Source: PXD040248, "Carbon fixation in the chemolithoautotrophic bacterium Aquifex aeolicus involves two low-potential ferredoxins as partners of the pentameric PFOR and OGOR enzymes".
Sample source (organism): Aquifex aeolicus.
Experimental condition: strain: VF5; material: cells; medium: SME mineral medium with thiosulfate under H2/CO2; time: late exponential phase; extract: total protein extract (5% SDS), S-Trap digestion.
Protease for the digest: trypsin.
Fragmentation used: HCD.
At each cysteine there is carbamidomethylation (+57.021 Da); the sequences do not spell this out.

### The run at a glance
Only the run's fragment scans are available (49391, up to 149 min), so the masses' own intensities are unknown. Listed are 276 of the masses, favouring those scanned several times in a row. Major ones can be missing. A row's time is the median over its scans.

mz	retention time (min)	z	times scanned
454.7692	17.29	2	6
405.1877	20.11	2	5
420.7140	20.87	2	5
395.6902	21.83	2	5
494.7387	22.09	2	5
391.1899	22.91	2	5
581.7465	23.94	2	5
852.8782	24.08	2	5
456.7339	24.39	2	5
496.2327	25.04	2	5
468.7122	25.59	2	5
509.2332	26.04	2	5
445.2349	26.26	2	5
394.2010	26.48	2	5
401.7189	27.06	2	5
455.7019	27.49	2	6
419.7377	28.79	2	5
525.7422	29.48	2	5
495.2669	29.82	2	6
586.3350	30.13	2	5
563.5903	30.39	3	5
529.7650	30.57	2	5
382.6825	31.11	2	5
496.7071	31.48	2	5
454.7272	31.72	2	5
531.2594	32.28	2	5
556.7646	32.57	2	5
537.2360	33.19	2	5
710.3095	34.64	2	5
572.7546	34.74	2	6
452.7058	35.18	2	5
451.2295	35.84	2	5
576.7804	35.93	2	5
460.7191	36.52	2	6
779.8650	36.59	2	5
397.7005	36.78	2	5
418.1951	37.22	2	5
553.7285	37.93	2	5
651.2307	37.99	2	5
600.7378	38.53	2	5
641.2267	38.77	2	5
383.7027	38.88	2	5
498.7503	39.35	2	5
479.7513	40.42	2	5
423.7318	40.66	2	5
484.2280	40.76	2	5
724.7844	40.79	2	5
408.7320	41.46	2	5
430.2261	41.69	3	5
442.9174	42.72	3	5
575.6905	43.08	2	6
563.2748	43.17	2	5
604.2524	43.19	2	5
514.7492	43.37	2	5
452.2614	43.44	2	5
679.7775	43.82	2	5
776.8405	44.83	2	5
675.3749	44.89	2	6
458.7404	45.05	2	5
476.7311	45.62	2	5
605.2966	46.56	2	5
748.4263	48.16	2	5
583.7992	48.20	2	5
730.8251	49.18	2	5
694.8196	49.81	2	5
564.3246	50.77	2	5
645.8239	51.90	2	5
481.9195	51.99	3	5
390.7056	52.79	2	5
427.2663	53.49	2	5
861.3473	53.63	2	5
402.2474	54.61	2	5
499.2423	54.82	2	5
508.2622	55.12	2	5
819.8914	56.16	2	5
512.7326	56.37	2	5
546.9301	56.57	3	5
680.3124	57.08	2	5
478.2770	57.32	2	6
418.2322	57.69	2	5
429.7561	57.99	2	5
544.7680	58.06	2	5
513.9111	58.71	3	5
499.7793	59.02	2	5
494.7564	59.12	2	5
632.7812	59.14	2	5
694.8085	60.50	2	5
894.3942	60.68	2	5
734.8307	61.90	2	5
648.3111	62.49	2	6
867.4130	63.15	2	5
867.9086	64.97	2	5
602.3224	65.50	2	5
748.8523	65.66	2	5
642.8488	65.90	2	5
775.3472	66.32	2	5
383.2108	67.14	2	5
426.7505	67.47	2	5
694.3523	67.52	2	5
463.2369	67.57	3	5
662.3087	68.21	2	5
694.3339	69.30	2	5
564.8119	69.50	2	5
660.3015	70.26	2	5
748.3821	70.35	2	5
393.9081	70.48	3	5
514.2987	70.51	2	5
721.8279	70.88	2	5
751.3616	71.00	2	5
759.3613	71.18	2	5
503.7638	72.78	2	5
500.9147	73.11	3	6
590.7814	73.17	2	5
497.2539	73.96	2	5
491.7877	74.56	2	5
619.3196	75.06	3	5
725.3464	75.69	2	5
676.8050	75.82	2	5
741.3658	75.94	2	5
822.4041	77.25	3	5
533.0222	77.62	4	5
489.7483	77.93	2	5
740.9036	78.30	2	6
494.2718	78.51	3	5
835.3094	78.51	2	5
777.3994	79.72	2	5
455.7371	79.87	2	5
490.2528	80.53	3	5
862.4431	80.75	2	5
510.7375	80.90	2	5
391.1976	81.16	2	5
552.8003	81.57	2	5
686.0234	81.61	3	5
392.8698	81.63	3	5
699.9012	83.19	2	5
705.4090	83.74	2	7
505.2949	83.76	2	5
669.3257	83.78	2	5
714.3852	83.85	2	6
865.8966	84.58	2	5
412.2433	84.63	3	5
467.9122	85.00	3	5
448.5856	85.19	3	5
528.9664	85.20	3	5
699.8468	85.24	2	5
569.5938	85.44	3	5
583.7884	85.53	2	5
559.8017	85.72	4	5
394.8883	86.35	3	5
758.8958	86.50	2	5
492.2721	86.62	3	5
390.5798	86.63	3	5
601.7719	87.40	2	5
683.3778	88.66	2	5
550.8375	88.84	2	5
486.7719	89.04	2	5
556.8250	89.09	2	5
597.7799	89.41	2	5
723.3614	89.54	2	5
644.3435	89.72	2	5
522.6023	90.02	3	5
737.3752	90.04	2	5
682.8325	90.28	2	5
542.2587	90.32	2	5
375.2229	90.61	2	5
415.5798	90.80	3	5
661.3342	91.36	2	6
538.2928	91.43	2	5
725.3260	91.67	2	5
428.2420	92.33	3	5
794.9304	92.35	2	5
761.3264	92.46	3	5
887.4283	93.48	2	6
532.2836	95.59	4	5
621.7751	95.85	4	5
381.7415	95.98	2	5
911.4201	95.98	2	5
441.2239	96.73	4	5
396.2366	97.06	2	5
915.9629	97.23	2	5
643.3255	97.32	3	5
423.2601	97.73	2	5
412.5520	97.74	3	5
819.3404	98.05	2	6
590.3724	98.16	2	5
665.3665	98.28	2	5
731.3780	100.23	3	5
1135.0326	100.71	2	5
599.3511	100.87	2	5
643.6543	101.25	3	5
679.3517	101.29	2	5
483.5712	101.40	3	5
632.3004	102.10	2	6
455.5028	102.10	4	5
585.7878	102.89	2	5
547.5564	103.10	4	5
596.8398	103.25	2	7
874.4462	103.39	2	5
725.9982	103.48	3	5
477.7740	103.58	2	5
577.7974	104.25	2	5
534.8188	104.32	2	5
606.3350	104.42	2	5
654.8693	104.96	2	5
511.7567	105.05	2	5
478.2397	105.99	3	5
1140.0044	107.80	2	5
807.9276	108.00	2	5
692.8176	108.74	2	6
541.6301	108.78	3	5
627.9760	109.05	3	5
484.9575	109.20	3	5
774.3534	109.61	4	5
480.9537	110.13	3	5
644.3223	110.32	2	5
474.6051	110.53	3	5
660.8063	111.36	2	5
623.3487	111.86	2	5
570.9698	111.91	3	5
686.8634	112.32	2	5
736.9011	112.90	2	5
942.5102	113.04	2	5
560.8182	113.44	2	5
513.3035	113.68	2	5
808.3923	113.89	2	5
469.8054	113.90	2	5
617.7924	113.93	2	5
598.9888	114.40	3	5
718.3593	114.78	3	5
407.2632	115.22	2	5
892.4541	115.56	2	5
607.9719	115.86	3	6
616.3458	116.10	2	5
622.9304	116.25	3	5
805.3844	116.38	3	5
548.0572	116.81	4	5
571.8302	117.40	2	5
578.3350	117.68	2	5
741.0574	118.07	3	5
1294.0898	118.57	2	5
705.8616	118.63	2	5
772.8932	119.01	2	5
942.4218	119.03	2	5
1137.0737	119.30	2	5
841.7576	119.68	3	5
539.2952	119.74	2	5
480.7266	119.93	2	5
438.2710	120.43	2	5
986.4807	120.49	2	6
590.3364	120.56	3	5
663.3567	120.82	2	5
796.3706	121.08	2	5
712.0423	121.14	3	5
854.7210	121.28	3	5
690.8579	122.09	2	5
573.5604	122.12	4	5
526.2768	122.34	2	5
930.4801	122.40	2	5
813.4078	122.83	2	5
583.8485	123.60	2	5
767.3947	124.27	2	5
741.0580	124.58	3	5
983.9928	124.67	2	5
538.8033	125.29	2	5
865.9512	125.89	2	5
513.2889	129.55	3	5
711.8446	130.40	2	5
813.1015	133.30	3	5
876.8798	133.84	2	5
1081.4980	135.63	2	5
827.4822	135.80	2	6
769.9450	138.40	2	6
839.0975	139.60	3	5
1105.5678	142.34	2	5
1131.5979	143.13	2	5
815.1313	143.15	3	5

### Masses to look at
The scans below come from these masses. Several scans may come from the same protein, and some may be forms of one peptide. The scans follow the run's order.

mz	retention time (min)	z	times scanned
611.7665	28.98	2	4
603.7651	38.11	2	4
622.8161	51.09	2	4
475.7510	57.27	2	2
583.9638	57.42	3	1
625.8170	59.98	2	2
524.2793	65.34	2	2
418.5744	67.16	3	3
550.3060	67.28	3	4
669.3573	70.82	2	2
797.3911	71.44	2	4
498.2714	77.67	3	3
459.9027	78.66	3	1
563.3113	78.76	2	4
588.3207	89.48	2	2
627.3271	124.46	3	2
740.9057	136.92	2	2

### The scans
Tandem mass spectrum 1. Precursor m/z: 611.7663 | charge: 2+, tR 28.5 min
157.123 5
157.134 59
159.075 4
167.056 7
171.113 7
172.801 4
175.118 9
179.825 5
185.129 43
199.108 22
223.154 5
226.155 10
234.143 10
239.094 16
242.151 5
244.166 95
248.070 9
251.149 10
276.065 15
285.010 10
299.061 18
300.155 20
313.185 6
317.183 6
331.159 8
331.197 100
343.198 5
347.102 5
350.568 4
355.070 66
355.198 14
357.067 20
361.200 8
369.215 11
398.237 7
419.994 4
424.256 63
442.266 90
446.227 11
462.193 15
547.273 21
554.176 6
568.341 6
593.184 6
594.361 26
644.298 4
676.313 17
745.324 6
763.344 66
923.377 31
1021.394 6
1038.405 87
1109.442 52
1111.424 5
Candidate peptides:
1) LADCSETDPSK | 0.99
Assigned peaks: a2 at 157.134, b2 at 185.129, y2 at 234.143, int CS at 248.070, int DC at 276.065, b3 at 300.155, y3-H2O at 313.185, y3 at 331.197, int ADC at 347.102, y4 at 446.227, y8^2+ at 462.193, y5 at 547.273, y6 at 676.313, y7 at 763.344, y8 at 923.377, y9 at 1038.405, y10 at 1109.442

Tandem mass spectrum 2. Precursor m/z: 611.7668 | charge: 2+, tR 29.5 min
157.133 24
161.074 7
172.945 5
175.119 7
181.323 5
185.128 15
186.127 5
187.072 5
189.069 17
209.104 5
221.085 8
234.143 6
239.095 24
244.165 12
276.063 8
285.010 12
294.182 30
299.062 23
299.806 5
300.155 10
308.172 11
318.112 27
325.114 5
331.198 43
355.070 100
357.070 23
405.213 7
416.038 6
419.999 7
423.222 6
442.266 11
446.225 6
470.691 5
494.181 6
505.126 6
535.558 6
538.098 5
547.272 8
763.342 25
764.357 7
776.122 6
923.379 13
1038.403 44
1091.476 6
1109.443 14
The same precursor as scan 1. Recurring here: that scan's y2, y3, y4, y5, y7, y8, y9 and y10.
Candidate peptides:
1) LADCSETDPSK | 0.99
Assigned peaks: a2 at 157.133, b2 at 185.128, y2 at 234.143, b3 at 300.155, y3 at 331.198, y4 at 446.225, y5 at 547.272, y7 at 763.342, y8 at 923.379, y9 at 1038.403, y10 at 1109.443

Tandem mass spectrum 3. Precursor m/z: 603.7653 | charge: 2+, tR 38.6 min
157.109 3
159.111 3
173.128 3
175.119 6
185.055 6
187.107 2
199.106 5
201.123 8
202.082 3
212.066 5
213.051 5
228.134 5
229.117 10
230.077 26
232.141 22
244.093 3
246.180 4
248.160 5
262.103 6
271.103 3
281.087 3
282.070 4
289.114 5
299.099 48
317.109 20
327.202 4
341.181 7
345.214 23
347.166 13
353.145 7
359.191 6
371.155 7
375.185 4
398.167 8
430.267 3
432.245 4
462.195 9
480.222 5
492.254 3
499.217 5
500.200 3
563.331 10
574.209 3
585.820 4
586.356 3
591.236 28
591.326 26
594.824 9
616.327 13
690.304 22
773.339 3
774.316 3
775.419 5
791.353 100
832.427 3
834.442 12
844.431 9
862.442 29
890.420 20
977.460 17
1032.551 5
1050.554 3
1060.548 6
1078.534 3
Candidate peptides:
1) DNSVTVEDDGR | 0.99
Assigned peaks: y1-H2O at 157.109, int SV-CO at 159.111, int VT-CO at 173.128, y1 at 175.119, int SV at 187.107, int VT at 201.123, a2 at 202.082, b2-H2O at 212.066, b2-NH3 at 213.051, int VE at 229.117, b2 at 230.077, y2 at 232.141, a3 at 289.114, b3-H2O at 299.099, b3 at 317.109, y3 at 347.166, b4-H2O at 398.167, y4 at 462.195, y9-H2O^2+ at 480.222, b5-H2O at 499.217, b5-NH3 at 500.200, y5-NH3 at 574.209, y5 at 591.236, y6 at 690.304, y7-H2O at 773.339, y7 at 791.353, y8 at 890.420, y9 at 977.460
Probable co-eluting peptide: RTYAVPSSPTK [z=2] - y2 at 248.160, y3 at 345.214, y4 at 432.245, b4 at 492.254, b5 at 591.326, y6 at 616.327, b8 at 862.442, b10 at 1060.548

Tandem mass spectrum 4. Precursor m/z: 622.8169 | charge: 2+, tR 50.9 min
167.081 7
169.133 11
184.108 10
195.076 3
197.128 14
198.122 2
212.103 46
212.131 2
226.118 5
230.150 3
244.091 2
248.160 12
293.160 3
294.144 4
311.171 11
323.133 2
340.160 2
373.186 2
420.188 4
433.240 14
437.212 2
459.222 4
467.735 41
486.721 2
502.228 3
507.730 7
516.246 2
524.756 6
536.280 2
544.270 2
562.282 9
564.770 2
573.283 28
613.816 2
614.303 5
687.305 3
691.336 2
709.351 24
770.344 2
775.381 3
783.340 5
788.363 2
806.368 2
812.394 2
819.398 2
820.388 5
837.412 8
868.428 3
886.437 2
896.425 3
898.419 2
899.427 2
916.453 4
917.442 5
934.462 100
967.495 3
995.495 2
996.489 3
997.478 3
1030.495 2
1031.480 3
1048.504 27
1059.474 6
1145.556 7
Candidate peptides:
1) VPNPQFEGQTK | 0.99
Assigned peaks: a2 at 169.133, int PN-CO at 184.108, b2 at 197.128, int PQ-CO at 198.122, int PN at 212.103, int PQ at 226.118, y2-H2O at 230.150, y2 at 248.160, b3-H2O at 293.160, b3-NH3 at 294.144, b3 at 311.171, int NPQ at 340.160, int PQF at 373.186, y4 at 433.240, int PNPQ at 437.212, y8-NH3^2+ at 459.222, y8^2+ at 467.735, int PQFE at 502.228, y9-NH3^2+ at 516.246, y9^2+ at 524.756, b5 at 536.280, y5-H2O at 544.270, y5 at 562.282, y10-NH3^2+ at 564.770, y10^2+ at 573.283, prec-H2O^2+ at 613.816, prec-NH3^2+ at 614.303, int PQFEGQ at 687.305, y6-H2O at 691.336, y6 at 709.351, b7 at 812.394, y7-H2O at 819.398, y7-NH3 at 820.388, y7 at 837.412, y8-H2O at 916.453, y8-NH3 at 917.442, y8 at 934.462, b9 at 997.478, y9-H2O at 1030.495, y9-NH3 at 1031.480, y9 at 1048.504, y10 at 1145.556

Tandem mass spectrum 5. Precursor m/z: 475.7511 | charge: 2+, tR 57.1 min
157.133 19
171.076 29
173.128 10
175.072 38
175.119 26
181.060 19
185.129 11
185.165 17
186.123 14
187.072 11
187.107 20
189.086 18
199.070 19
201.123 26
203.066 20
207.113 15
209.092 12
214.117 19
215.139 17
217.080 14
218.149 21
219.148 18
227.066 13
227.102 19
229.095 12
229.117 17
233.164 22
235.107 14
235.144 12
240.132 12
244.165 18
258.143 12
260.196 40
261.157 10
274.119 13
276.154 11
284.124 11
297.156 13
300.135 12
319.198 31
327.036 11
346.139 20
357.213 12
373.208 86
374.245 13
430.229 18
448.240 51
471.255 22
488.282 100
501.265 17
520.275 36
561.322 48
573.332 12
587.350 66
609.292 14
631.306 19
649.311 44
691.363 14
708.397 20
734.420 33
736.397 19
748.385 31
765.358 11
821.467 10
Candidate peptides:
1) ESFVNNIK | 0.99
Assigned peaks: a2 at 189.086, b2-H2O at 199.070, b2 at 217.080, y2 at 260.196, b3-H2O at 346.139, y3-NH3 at 357.213, y3 at 374.245, y4-NH3 at 471.255, y4 at 488.282, y5 at 587.350, y6 at 734.420

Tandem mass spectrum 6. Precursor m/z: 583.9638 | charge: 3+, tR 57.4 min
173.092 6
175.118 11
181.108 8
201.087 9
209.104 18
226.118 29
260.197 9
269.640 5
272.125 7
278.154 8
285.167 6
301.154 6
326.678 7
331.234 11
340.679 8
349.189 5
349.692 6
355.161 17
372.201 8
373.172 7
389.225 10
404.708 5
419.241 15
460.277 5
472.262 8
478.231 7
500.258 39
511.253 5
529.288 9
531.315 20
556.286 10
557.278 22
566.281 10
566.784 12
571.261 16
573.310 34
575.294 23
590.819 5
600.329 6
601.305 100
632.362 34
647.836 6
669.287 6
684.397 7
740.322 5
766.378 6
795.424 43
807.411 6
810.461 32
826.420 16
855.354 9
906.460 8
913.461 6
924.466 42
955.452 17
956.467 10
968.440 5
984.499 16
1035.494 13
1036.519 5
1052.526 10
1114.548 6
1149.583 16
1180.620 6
Candidate peptides:
1) RQSQTPQEYTAEAIK | 0.99
Assigned peaks: int TA at 173.092, int AE at 201.087, int PQ at 226.118, y2 at 260.197, int AEA at 272.125, b2 at 285.167, b5^2+ at 301.154, y3 at 331.234, b6-H2O^2+ at 340.679, int PQE at 355.161, b3 at 372.201, int TAEA at 373.172, b7-H2O^2+ at 404.708, y4 at 460.277, a4 at 472.262, b8^2+ at 478.231, b4 at 500.258, y5 at 531.315, y10-NH3^2+ at 566.784, a5 at 573.310, y10^2+ at 575.294, b5 at 601.305, y6 at 632.362, y7 at 795.424, b7 at 826.420, y8-H2O at 906.460, y8 at 924.466, b8 at 955.452, y9-NH3 at 1035.494, y9 at 1052.526, y10 at 1149.583
Probable co-eluting peptide: HAFTNPVANDHKPFR [z=3] - y1 at 175.118, b2 at 209.104, y3 at 419.241, b5 at 571.261, y5 at 684.397, y7 at 913.461, y8 at 984.499, y10 at 1180.620

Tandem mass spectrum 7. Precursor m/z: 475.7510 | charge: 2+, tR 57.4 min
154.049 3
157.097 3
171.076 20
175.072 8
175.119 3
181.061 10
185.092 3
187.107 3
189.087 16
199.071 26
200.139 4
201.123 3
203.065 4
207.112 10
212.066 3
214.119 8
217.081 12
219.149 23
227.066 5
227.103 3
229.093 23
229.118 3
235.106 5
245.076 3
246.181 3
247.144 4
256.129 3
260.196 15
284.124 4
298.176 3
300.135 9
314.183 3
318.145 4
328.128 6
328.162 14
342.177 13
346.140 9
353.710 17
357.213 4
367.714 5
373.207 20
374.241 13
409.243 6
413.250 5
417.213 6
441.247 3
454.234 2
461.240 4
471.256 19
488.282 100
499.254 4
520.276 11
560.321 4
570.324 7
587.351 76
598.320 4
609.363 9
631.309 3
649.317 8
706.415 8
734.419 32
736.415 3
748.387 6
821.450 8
Same precursor as scan 5 and at about the same time. Recurring here: scan 5's b2, y2, y3, y4, y5 and y6.
Candidate peptides:
1) ESFVNNIK | 0.99
Assigned peaks: a2 at 189.087, b2-H2O at 199.071, int SF-CO at 207.112, int VN at 214.119, b2 at 217.081, int FV-CO at 219.149, int NN at 229.093, int SF at 235.106, int FV at 247.144, y2 at 260.196, int VNN at 328.162, int NNI at 342.177, b3-H2O at 346.140, y3-NH3 at 357.213, y6^2+ at 367.714, y3 at 374.241, int VNNI at 441.247, y4-NH3 at 471.256, y4 at 488.282, y5-NH3 at 570.324, y5 at 587.351, y6 at 734.419, y7 at 821.450

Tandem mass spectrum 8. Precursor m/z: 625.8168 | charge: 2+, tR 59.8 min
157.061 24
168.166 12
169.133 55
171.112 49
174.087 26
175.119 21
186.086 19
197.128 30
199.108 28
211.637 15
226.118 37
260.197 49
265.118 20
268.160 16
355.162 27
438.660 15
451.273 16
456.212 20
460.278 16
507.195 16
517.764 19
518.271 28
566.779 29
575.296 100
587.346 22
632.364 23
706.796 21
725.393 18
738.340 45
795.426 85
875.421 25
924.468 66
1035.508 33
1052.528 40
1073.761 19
Against scan 6, this peptide measures about 499.25 Da lighter. Recurring here: scan 6's y2, y4, y6, y7, y8, y9 and y10^2+. Moved by the same mass: that scan's b8 to 456.212 (b4 here).
Candidate peptides:
1) TPQEYTAEAIK | 0.99
Assigned peaks: a2 at 171.112, b2 at 199.108, int PQ at 226.118, y2 at 260.197, int YT at 265.118, int PQE at 355.162, b4 at 456.212, y4 at 460.278, y9-H2O^2+ at 517.764, y10-NH3^2+ at 566.779, y10^2+ at 575.296, y6 at 632.364, y7 at 795.426, y8 at 924.468, y9-NH3 at 1035.508, y9 at 1052.528

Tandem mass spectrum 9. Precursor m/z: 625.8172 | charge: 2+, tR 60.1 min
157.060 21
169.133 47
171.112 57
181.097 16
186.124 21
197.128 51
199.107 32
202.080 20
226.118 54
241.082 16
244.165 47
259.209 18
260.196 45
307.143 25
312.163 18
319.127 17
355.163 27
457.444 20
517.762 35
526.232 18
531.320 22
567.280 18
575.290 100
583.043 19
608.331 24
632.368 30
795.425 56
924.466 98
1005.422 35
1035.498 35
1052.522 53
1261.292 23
The same precursor as scan 8 and at about the same time. Shared peaks include scan 8's b2, y2, y6, y7, y8, y9 and y10^2+.
Candidate peptides:
1) TPQEYTAEAIK | 0.99
Assigned peaks: a2 at 171.112, b2-H2O at 181.097, b2 at 199.107, int PQ at 226.118, y2 at 260.196, int PQE at 355.163, y9-H2O^2+ at 517.762, y5 at 531.320, y10^2+ at 575.290, y6 at 632.368, y7 at 795.425, y8 at 924.466, y9-NH3 at 1035.498, y9 at 1052.522

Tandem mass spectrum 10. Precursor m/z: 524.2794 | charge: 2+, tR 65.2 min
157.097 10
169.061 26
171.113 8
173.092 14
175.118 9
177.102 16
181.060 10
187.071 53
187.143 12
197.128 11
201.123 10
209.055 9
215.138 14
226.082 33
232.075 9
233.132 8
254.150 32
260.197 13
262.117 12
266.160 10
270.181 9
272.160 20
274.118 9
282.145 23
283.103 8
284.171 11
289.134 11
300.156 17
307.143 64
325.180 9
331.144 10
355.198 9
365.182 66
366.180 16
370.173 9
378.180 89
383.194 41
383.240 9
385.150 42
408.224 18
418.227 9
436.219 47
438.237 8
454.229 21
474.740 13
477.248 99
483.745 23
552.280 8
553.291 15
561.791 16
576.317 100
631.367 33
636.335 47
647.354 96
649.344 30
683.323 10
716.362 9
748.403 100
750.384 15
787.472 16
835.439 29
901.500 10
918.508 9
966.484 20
Candidate peptides:
1) EGLTAVVACK | 0.99
Assigned peaks: b2-H2O at 169.061, int GL at 171.113, int TA at 173.092, b2 at 187.071, int LT-CO at 187.143, int LT-H2O at 197.128, int LT at 215.138, int AC at 232.075, int AVV at 270.181, a3 at 272.160, b3-H2O at 282.145, y2-H2O at 289.134, b3 at 300.156, y2 at 307.143, int VAC at 331.144, y3 at 378.180, b4-H2O at 383.194, b5-H2O at 454.229, y4 at 477.248, y5 at 576.317, y6 at 647.354, y7 at 748.403, y9 at 918.508

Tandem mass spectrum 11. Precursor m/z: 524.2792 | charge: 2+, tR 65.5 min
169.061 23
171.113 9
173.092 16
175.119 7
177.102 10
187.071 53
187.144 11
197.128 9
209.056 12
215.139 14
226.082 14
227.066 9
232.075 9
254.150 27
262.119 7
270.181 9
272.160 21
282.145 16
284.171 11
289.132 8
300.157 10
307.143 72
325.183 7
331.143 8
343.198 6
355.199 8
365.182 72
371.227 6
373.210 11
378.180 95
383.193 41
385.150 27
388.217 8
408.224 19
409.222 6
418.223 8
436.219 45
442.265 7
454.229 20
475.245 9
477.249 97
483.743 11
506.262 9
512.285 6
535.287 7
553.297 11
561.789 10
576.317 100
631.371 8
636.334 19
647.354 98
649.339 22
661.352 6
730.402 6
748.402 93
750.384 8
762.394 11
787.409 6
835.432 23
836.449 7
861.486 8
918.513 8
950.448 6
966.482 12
The same precursor as scan 10 and at about the same time. The peaks in common include that scan's b3, y2, y3, y4, y5, y6, y7 and y9.
Candidate peptides:
1) EGLTAVVACK | 0.99
Assigned peaks: b2-H2O at 169.061, int GL at 171.113, int TA at 173.092, b2 at 187.071, int LT-CO at 187.144, int LT-H2O at 197.128, int LT at 215.139, int AC at 232.075, int AVV at 270.181, a3 at 272.160, b3-H2O at 282.145, y2-H2O at 289.132, b3 at 300.157, y2 at 307.143, int VAC at 331.143, int GLTA at 343.198, int TAVV at 371.227, y3 at 378.180, b4-H2O at 383.193, b5-H2O at 454.229, y4 at 477.249, b6-H2O at 553.297, y5 at 576.317, y6 at 647.354, y7 at 748.402, y8 at 861.486, y9 at 918.513

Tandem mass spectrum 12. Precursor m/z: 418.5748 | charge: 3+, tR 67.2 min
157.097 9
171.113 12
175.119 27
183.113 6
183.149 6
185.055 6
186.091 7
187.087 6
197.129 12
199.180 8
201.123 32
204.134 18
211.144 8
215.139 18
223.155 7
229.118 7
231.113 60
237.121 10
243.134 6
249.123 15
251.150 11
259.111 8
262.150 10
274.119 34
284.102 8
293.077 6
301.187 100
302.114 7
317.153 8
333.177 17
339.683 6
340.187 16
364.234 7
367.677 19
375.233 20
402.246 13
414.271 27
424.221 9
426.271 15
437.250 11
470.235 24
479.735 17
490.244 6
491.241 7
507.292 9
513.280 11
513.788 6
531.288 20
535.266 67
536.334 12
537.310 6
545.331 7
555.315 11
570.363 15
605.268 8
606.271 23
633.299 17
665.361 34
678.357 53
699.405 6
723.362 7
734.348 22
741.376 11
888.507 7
Candidate peptides:
1) KSPLEEGVLPGK | 0.99
Assigned peaks: b3^2+ at 157.097, y2 at 204.134, y3 at 301.187, int PLE at 340.187, y4 at 414.271, b4 at 426.271, b5-H2O at 537.310, b5 at 555.315, y6 at 570.363, y7 at 699.405, b7-H2O at 723.362, b7 at 741.376

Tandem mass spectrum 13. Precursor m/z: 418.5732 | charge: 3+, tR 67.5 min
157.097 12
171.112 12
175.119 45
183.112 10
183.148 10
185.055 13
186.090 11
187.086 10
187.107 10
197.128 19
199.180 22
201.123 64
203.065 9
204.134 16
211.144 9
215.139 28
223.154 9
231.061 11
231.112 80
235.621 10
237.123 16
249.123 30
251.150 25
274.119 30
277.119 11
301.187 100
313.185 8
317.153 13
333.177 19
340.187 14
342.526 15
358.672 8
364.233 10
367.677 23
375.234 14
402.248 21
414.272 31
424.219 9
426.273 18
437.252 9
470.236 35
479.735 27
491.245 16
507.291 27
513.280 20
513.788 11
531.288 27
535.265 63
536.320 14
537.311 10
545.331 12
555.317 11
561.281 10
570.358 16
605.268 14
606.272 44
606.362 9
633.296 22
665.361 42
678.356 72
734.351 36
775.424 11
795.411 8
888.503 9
The same precursor as scan 12 and at about the same time. The peaks in common include scan 12's b3^2+, b4, b5, y2, y3, y4 and y6.
Candidate peptides:
1) KSPLEEGVLPGK | 0.98
Assigned peaks: b3^2+ at 157.097, y2-NH3 at 187.107, y2 at 204.134, y3 at 301.187, b3 at 313.185, y4 at 414.272, b4 at 426.273, b5-H2O at 537.311, b5 at 555.317, y6 at 570.358
Probable co-eluting peptide: LLHIEEELKK [z=3] - b3 at 364.233, b5 at 606.362, y6 at 775.424, y7 at 888.503

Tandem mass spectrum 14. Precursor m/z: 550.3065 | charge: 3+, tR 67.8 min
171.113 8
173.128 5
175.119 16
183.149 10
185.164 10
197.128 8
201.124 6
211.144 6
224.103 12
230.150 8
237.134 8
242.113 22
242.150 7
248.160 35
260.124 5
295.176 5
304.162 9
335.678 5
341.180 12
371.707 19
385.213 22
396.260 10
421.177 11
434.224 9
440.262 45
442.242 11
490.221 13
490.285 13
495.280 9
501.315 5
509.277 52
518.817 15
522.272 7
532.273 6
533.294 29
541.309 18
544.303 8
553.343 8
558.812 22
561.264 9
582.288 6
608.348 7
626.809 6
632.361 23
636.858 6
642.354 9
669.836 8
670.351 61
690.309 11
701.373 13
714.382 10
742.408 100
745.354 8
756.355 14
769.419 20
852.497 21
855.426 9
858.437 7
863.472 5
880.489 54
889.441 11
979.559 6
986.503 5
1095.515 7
Candidate peptides:
1) RGEVVEPLHVVGETK | 0.99
Assigned peaks: int PL-CO at 183.149, int PL at 211.144, y2-H2O at 230.150, int HV at 237.134, y2 at 248.160, b6^2+ at 335.678, y7^2+ at 385.213, y4 at 434.224, b4 at 442.242, y9^2+ at 490.285, b9^2+ at 509.277, y5 at 533.294, b5 at 541.309, prec-H2O^3+ at 544.303, b10^2+ at 558.812, b11^2+ at 608.348, y6 at 632.361, b12^2+ at 636.858, a6 at 642.354, b6 at 670.351, b13^2+ at 701.373, y7 at 769.419, a8 at 852.497, b8-NH3 at 863.472, b8 at 880.489, y9 at 979.559

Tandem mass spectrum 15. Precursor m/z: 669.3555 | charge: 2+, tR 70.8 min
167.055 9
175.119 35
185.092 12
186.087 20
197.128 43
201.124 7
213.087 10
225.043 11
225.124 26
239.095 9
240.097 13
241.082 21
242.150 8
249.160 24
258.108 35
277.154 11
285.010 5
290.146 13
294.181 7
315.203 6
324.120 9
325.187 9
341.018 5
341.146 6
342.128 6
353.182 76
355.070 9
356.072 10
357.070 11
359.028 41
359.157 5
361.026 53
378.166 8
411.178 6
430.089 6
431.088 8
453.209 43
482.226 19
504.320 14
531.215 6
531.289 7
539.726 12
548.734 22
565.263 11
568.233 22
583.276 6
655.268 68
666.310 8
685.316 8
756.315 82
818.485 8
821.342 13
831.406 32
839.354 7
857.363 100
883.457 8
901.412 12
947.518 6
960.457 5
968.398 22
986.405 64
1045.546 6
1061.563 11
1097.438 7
Candidate peptides:
1) YLNEGKEPLFK | 0.90
Assigned peaks: a2 at 249.160, b2 at 277.154, y2 at 294.181, b6^2+ at 353.182, y4 at 504.320, y9^2+ at 531.289, y7 at 818.485, y8 at 947.518, y9 at 1061.563

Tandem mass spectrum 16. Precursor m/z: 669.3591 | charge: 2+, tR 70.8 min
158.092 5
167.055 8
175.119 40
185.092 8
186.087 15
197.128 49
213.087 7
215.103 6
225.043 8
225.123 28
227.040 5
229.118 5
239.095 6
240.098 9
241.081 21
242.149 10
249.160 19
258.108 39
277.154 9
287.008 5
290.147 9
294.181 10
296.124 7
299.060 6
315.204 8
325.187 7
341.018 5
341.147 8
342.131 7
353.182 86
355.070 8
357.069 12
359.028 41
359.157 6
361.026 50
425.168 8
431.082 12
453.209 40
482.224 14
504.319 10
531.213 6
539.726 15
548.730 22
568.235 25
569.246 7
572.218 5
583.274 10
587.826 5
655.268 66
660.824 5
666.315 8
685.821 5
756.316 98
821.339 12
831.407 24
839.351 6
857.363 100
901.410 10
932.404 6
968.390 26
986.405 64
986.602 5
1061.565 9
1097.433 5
Same precursor as scan 15 and at about the same time. The peaks in common include scan 15's b2, b6^2+, y2, y4 and y9.
Candidate peptides:
1) YLNEGKEPLFK | 0.90
Assigned peaks: a2 at 249.160, b2 at 277.154, y2 at 294.181, b6^2+ at 353.182, y4 at 504.319, y10^2+ at 587.826, y9 at 1061.565

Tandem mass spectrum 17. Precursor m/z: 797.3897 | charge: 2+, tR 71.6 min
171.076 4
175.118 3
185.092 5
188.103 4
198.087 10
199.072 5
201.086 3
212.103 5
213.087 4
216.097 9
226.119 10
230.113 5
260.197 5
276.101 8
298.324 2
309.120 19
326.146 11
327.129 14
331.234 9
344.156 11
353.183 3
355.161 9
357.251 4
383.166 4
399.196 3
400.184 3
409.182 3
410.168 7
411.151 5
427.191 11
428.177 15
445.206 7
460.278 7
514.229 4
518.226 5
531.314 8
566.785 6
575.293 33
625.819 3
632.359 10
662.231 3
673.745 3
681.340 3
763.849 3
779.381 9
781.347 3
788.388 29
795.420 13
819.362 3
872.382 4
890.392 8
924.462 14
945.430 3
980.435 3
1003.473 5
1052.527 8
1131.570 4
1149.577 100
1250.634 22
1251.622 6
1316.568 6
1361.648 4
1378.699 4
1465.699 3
Compared with scan 6, this peptide measures about 156.10 Da lighter. Shared peaks include that scan's y4, y5, y6, y7, y8, y9, y10 and y10^2+. Shifted by that mass: that scan's b3 to 216.097 (b2 here), b4 to 344.156 (b3 here), b5 to 445.206 (b4 here).
Candidate peptides:
1) QSQTPQEYTAEAIK | 0.99
Assigned peaks: a2 at 188.103, b2-H2O at 198.087, b2-NH3 at 199.072, int AE at 201.086, int QT-H2O at 212.103, b2 at 216.097, int PQ at 226.119, int QT at 230.113, y2 at 260.197, b3-H2O at 326.146, b3-NH3 at 327.129, y3 at 331.234, b3 at 344.156, int PQE at 355.161, b4-H2O at 427.191, b4-NH3 at 428.177, b4 at 445.206, y4 at 460.278, int PQEY at 518.226, y5 at 531.314, y10-NH3^2+ at 566.785, y10^2+ at 575.293, y11^2+ at 625.819, y6 at 632.359, y12-NH3^2+ at 681.340, b7-H2O at 781.347, prec-H2O^2+ at 788.388, y7 at 795.420, y8 at 924.462, y9 at 1052.527, y10-H2O at 1131.570, y10 at 1149.577, y11 at 1250.634, b12-H2O at 1316.568, y12-NH3 at 1361.648, y12 at 1378.699, y13 at 1465.699

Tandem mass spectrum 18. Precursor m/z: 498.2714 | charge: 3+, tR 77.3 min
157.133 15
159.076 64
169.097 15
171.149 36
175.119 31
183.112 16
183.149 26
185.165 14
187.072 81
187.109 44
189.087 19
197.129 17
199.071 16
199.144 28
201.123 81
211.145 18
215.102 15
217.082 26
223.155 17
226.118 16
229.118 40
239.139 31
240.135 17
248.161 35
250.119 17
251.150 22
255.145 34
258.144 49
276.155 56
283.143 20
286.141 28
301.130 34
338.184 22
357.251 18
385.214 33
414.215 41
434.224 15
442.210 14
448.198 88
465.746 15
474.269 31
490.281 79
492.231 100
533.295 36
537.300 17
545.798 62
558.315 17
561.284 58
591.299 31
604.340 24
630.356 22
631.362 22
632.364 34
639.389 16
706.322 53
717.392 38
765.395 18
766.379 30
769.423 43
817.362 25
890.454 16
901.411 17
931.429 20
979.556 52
Against scan 14, this peptide measures about 156.11 Da lighter. The peaks in common include that scan's y2, y4, y5, y6, y7, y9 and y9^2+. Moved by the same mass: scan 14's b4 to 286.141 (b3 here).
Candidate peptides:
1) GEVVEPLHVVGETK | 0.99
Assigned peaks: a2 at 159.076, b2 at 187.072, y2 at 248.161, a3 at 258.144, b3 at 286.141, y4 at 434.224, y9^2+ at 490.281, y5 at 533.295, y10-H2O^2+ at 545.798, y11^2+ at 604.340, y6 at 632.364, y7 at 769.423, y9 at 979.556

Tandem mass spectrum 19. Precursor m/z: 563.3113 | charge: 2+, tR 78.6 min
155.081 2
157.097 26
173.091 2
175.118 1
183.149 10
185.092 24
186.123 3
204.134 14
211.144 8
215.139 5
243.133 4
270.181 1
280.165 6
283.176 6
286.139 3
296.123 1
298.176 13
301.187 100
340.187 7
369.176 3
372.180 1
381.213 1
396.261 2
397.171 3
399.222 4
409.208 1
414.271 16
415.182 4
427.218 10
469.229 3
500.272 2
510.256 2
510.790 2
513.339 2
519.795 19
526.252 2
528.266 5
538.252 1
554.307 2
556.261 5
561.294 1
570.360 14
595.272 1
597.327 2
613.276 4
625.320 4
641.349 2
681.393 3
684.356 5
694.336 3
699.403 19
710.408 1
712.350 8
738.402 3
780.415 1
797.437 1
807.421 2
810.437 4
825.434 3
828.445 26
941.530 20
Relative to scan 13, the neutral mass is about 128.09 Da lighter. Shared peaks include that scan's y2, y3, y4 and y6. Moved by the same mass: scan 13's b3 to 185.092 (b2 here), b4 to 298.176 (b3 here), b5 to 427.218 (b4 here).
Candidate peptides:
1) SPLEEGVLPGK | 0.99
Assigned peaks: int PG at 155.081, a2 at 157.097, int PL-CO at 183.149, b2 at 185.092, y2-H2O at 186.123, y2 at 204.134, int PL at 211.144, int LE-CO at 215.139, int LE at 243.133, a3 at 270.181, b3-H2O at 280.165, y3-H2O at 283.176, int EGV at 286.139, b3 at 298.176, y3 at 301.187, int PLE at 340.187, y4-H2O at 396.261, a4 at 399.222, b4-H2O at 409.208, y4 at 414.271, int EEGV at 415.182, b4 at 427.218, int PLEE at 469.229, y10-H2O^2+ at 510.790, y5 at 513.339, y10^2+ at 519.795, int PLEEG at 526.252, a5 at 528.266, b5-H2O at 538.252, prec-H2O^2+ at 554.307, b5 at 556.261, y6 at 570.360, b6-H2O at 595.272, b6 at 613.276, int PLEEGV at 625.320, y7-H2O at 681.393, a7 at 684.356, b7-H2O at 694.336, y7 at 699.403, b7 at 712.350, a8 at 797.437, b8-H2O at 807.421, y8-H2O at 810.437, b8 at 825.434, y8 at 828.445, y9 at 941.530

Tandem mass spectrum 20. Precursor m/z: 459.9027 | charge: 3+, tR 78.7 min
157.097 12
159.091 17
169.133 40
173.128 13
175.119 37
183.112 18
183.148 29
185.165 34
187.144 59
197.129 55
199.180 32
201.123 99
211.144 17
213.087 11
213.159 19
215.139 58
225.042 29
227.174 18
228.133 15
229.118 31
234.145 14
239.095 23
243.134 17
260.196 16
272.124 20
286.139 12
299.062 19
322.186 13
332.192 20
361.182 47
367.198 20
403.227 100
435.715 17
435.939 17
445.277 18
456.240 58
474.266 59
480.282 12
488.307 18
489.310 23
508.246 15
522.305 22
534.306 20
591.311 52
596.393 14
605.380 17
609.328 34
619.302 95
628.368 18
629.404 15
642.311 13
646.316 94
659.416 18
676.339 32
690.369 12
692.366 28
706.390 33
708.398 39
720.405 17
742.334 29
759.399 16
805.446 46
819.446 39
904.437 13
Candidate peptides:
1) RPAMYIGDIGER | 0.99
Assigned peaks: y1 at 175.119, int IGD at 286.139, y3 at 361.182, b4 at 456.240, y4 at 474.266, a5 at 591.311, b5 at 619.302, y6 at 646.316, y7 at 759.399, b8 at 904.437

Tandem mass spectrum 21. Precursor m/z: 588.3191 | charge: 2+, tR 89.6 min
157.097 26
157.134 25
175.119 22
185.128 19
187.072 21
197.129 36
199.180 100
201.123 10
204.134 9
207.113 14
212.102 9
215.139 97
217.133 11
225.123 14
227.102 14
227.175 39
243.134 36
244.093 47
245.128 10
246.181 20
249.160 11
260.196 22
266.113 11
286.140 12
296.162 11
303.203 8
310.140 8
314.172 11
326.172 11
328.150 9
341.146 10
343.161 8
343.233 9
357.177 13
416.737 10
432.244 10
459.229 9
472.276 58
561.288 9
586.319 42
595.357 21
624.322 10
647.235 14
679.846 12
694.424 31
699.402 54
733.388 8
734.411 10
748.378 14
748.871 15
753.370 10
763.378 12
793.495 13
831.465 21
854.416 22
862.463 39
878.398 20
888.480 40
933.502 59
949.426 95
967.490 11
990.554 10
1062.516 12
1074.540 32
Candidate peptides:
1) ELAYLNPEVK | 0.99
Assigned peaks: a2 at 215.139, b2-H2O at 225.123, b2 at 243.134, y2 at 246.181, b3-H2O at 296.162, b3 at 314.172, int PEV at 326.172, int NPE at 341.146, y4 at 472.276, y5 at 586.319, y6 at 699.402, y7 at 862.463, y8 at 933.502
Probable co-eluting peptide: VGEGPFPTELK [z=2] - b2 at 157.097, y2 at 260.196, b3 at 286.140, b4 at 343.161, y6 at 734.411, y7 at 831.465, y8 at 888.480, y10 at 1074.540

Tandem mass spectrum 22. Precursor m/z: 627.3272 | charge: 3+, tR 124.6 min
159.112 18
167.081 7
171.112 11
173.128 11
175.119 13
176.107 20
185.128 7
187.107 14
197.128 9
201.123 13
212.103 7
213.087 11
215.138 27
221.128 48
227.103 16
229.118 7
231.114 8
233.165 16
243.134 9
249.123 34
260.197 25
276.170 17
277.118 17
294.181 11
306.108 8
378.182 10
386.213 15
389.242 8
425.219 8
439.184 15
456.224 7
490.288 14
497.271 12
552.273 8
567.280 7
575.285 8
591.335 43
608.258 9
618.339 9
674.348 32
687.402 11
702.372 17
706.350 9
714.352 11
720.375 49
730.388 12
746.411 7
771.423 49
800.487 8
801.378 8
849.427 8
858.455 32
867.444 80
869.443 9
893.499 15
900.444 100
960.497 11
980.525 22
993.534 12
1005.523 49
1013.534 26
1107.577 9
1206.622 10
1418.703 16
Candidate peptides:
1) VSFKPDPEIFETTEIK | 0.99
Assigned peaks: a2 at 159.112, b2 at 187.107, int PD at 213.087, int EI-CO at 215.138, int PE at 227.103, int EI at 243.134, int FE-CO at 249.123, y2 at 260.197, int FK at 276.170, int FE at 277.118, y3 at 389.242, y7-H2O^2+ at 425.219, int PDPE at 439.184, y4 at 490.288, y5 at 591.335, b6 at 674.348, y6-H2O at 702.372, y6 at 720.375, y7-H2O at 849.427, y7 at 867.444, b8 at 900.444, y8 at 980.525, b9 at 1013.534, y10 at 1206.622, y12 at 1418.703

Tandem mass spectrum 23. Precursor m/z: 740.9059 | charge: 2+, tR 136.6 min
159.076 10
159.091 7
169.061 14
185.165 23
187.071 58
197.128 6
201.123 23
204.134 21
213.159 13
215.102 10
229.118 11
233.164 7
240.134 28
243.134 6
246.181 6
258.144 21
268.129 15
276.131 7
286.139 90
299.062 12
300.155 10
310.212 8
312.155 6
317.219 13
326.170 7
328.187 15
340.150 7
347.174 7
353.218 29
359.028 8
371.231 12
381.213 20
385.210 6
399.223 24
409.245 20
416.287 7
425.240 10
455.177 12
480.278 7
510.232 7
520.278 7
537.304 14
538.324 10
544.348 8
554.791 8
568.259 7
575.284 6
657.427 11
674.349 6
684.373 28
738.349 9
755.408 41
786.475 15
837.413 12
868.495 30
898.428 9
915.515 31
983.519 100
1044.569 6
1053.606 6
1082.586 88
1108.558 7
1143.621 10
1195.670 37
Candidate peptides:
1) EGVIVDIAFQYVK | 0.99
Assigned peaks: a2 at 159.076, b2-H2O at 169.061, int VI-CO at 185.165, b2 at 187.071, int DI-CO at 201.123, int VI at 213.159, int VD at 215.102, int DI at 229.118, y2 at 246.181, a3 at 258.144, b3-H2O at 268.129, b3 at 286.139, int DIA at 300.155, int IVD at 328.187, int AFQ at 347.174, a4 at 371.231, b4-H2O at 381.213, b4 at 399.223, y3 at 409.245, b5-H2O at 480.278, int AFQY at 510.232, y4-NH3 at 520.278, y4 at 537.304, y5 at 684.373, y6 at 755.408, y7 at 868.495, y8 at 983.519, y9 at 1082.586, y10 at 1195.670

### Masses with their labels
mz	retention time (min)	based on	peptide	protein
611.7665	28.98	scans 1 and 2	LADCSETDPSK	gyrB
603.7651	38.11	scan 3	DNSVTVEDDGR	gyrB
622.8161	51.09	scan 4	VPNPQFEGQTK	gyrB
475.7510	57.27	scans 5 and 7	ESFVNNIK	gyrB
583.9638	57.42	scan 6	RQSQTPQEYTAEAIK	gyrB
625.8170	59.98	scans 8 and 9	TPQEYTAEAIK	gyrB
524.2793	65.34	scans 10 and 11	EGLTAVVACK	gyrB
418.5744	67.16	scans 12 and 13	KSPLEEGVLPGK	gyrB
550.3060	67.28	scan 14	RGEVVEPLHVVGETK	gyrB
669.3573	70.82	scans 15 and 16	YLNEGKEPLFK	gyrB
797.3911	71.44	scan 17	QSQTPQEYTAEAIK	gyrB
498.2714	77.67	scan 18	GEVVEPLHVVGETK	gyrB
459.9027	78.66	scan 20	RPAMYIGDIGER	gyrB
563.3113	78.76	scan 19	SPLEEGVLPGK	gyrB
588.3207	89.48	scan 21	ELAYLNPEVK	gyrB
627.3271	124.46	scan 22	VSFKPDPEIFETTEIK	gyrB
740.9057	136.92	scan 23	EGVIVDIAFQYVK	gyrB

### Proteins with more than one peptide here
- Scans 1, 2, 3, 4, 5, 6, 7, 8, 9, 10, 11, 12, 13, 14, 15, 16, 17, 18, 19, 20, 21, 22 and 23: 17 peptides of Type 2 topoisomerase subunit B (gyrB, O67137). These scans cover residues 4-18, 29-40, 72-82, 153-167, 173-188, 198-207, 233-243, 253-265, 272-279, 322-342 and 400-422 of its 792 residues.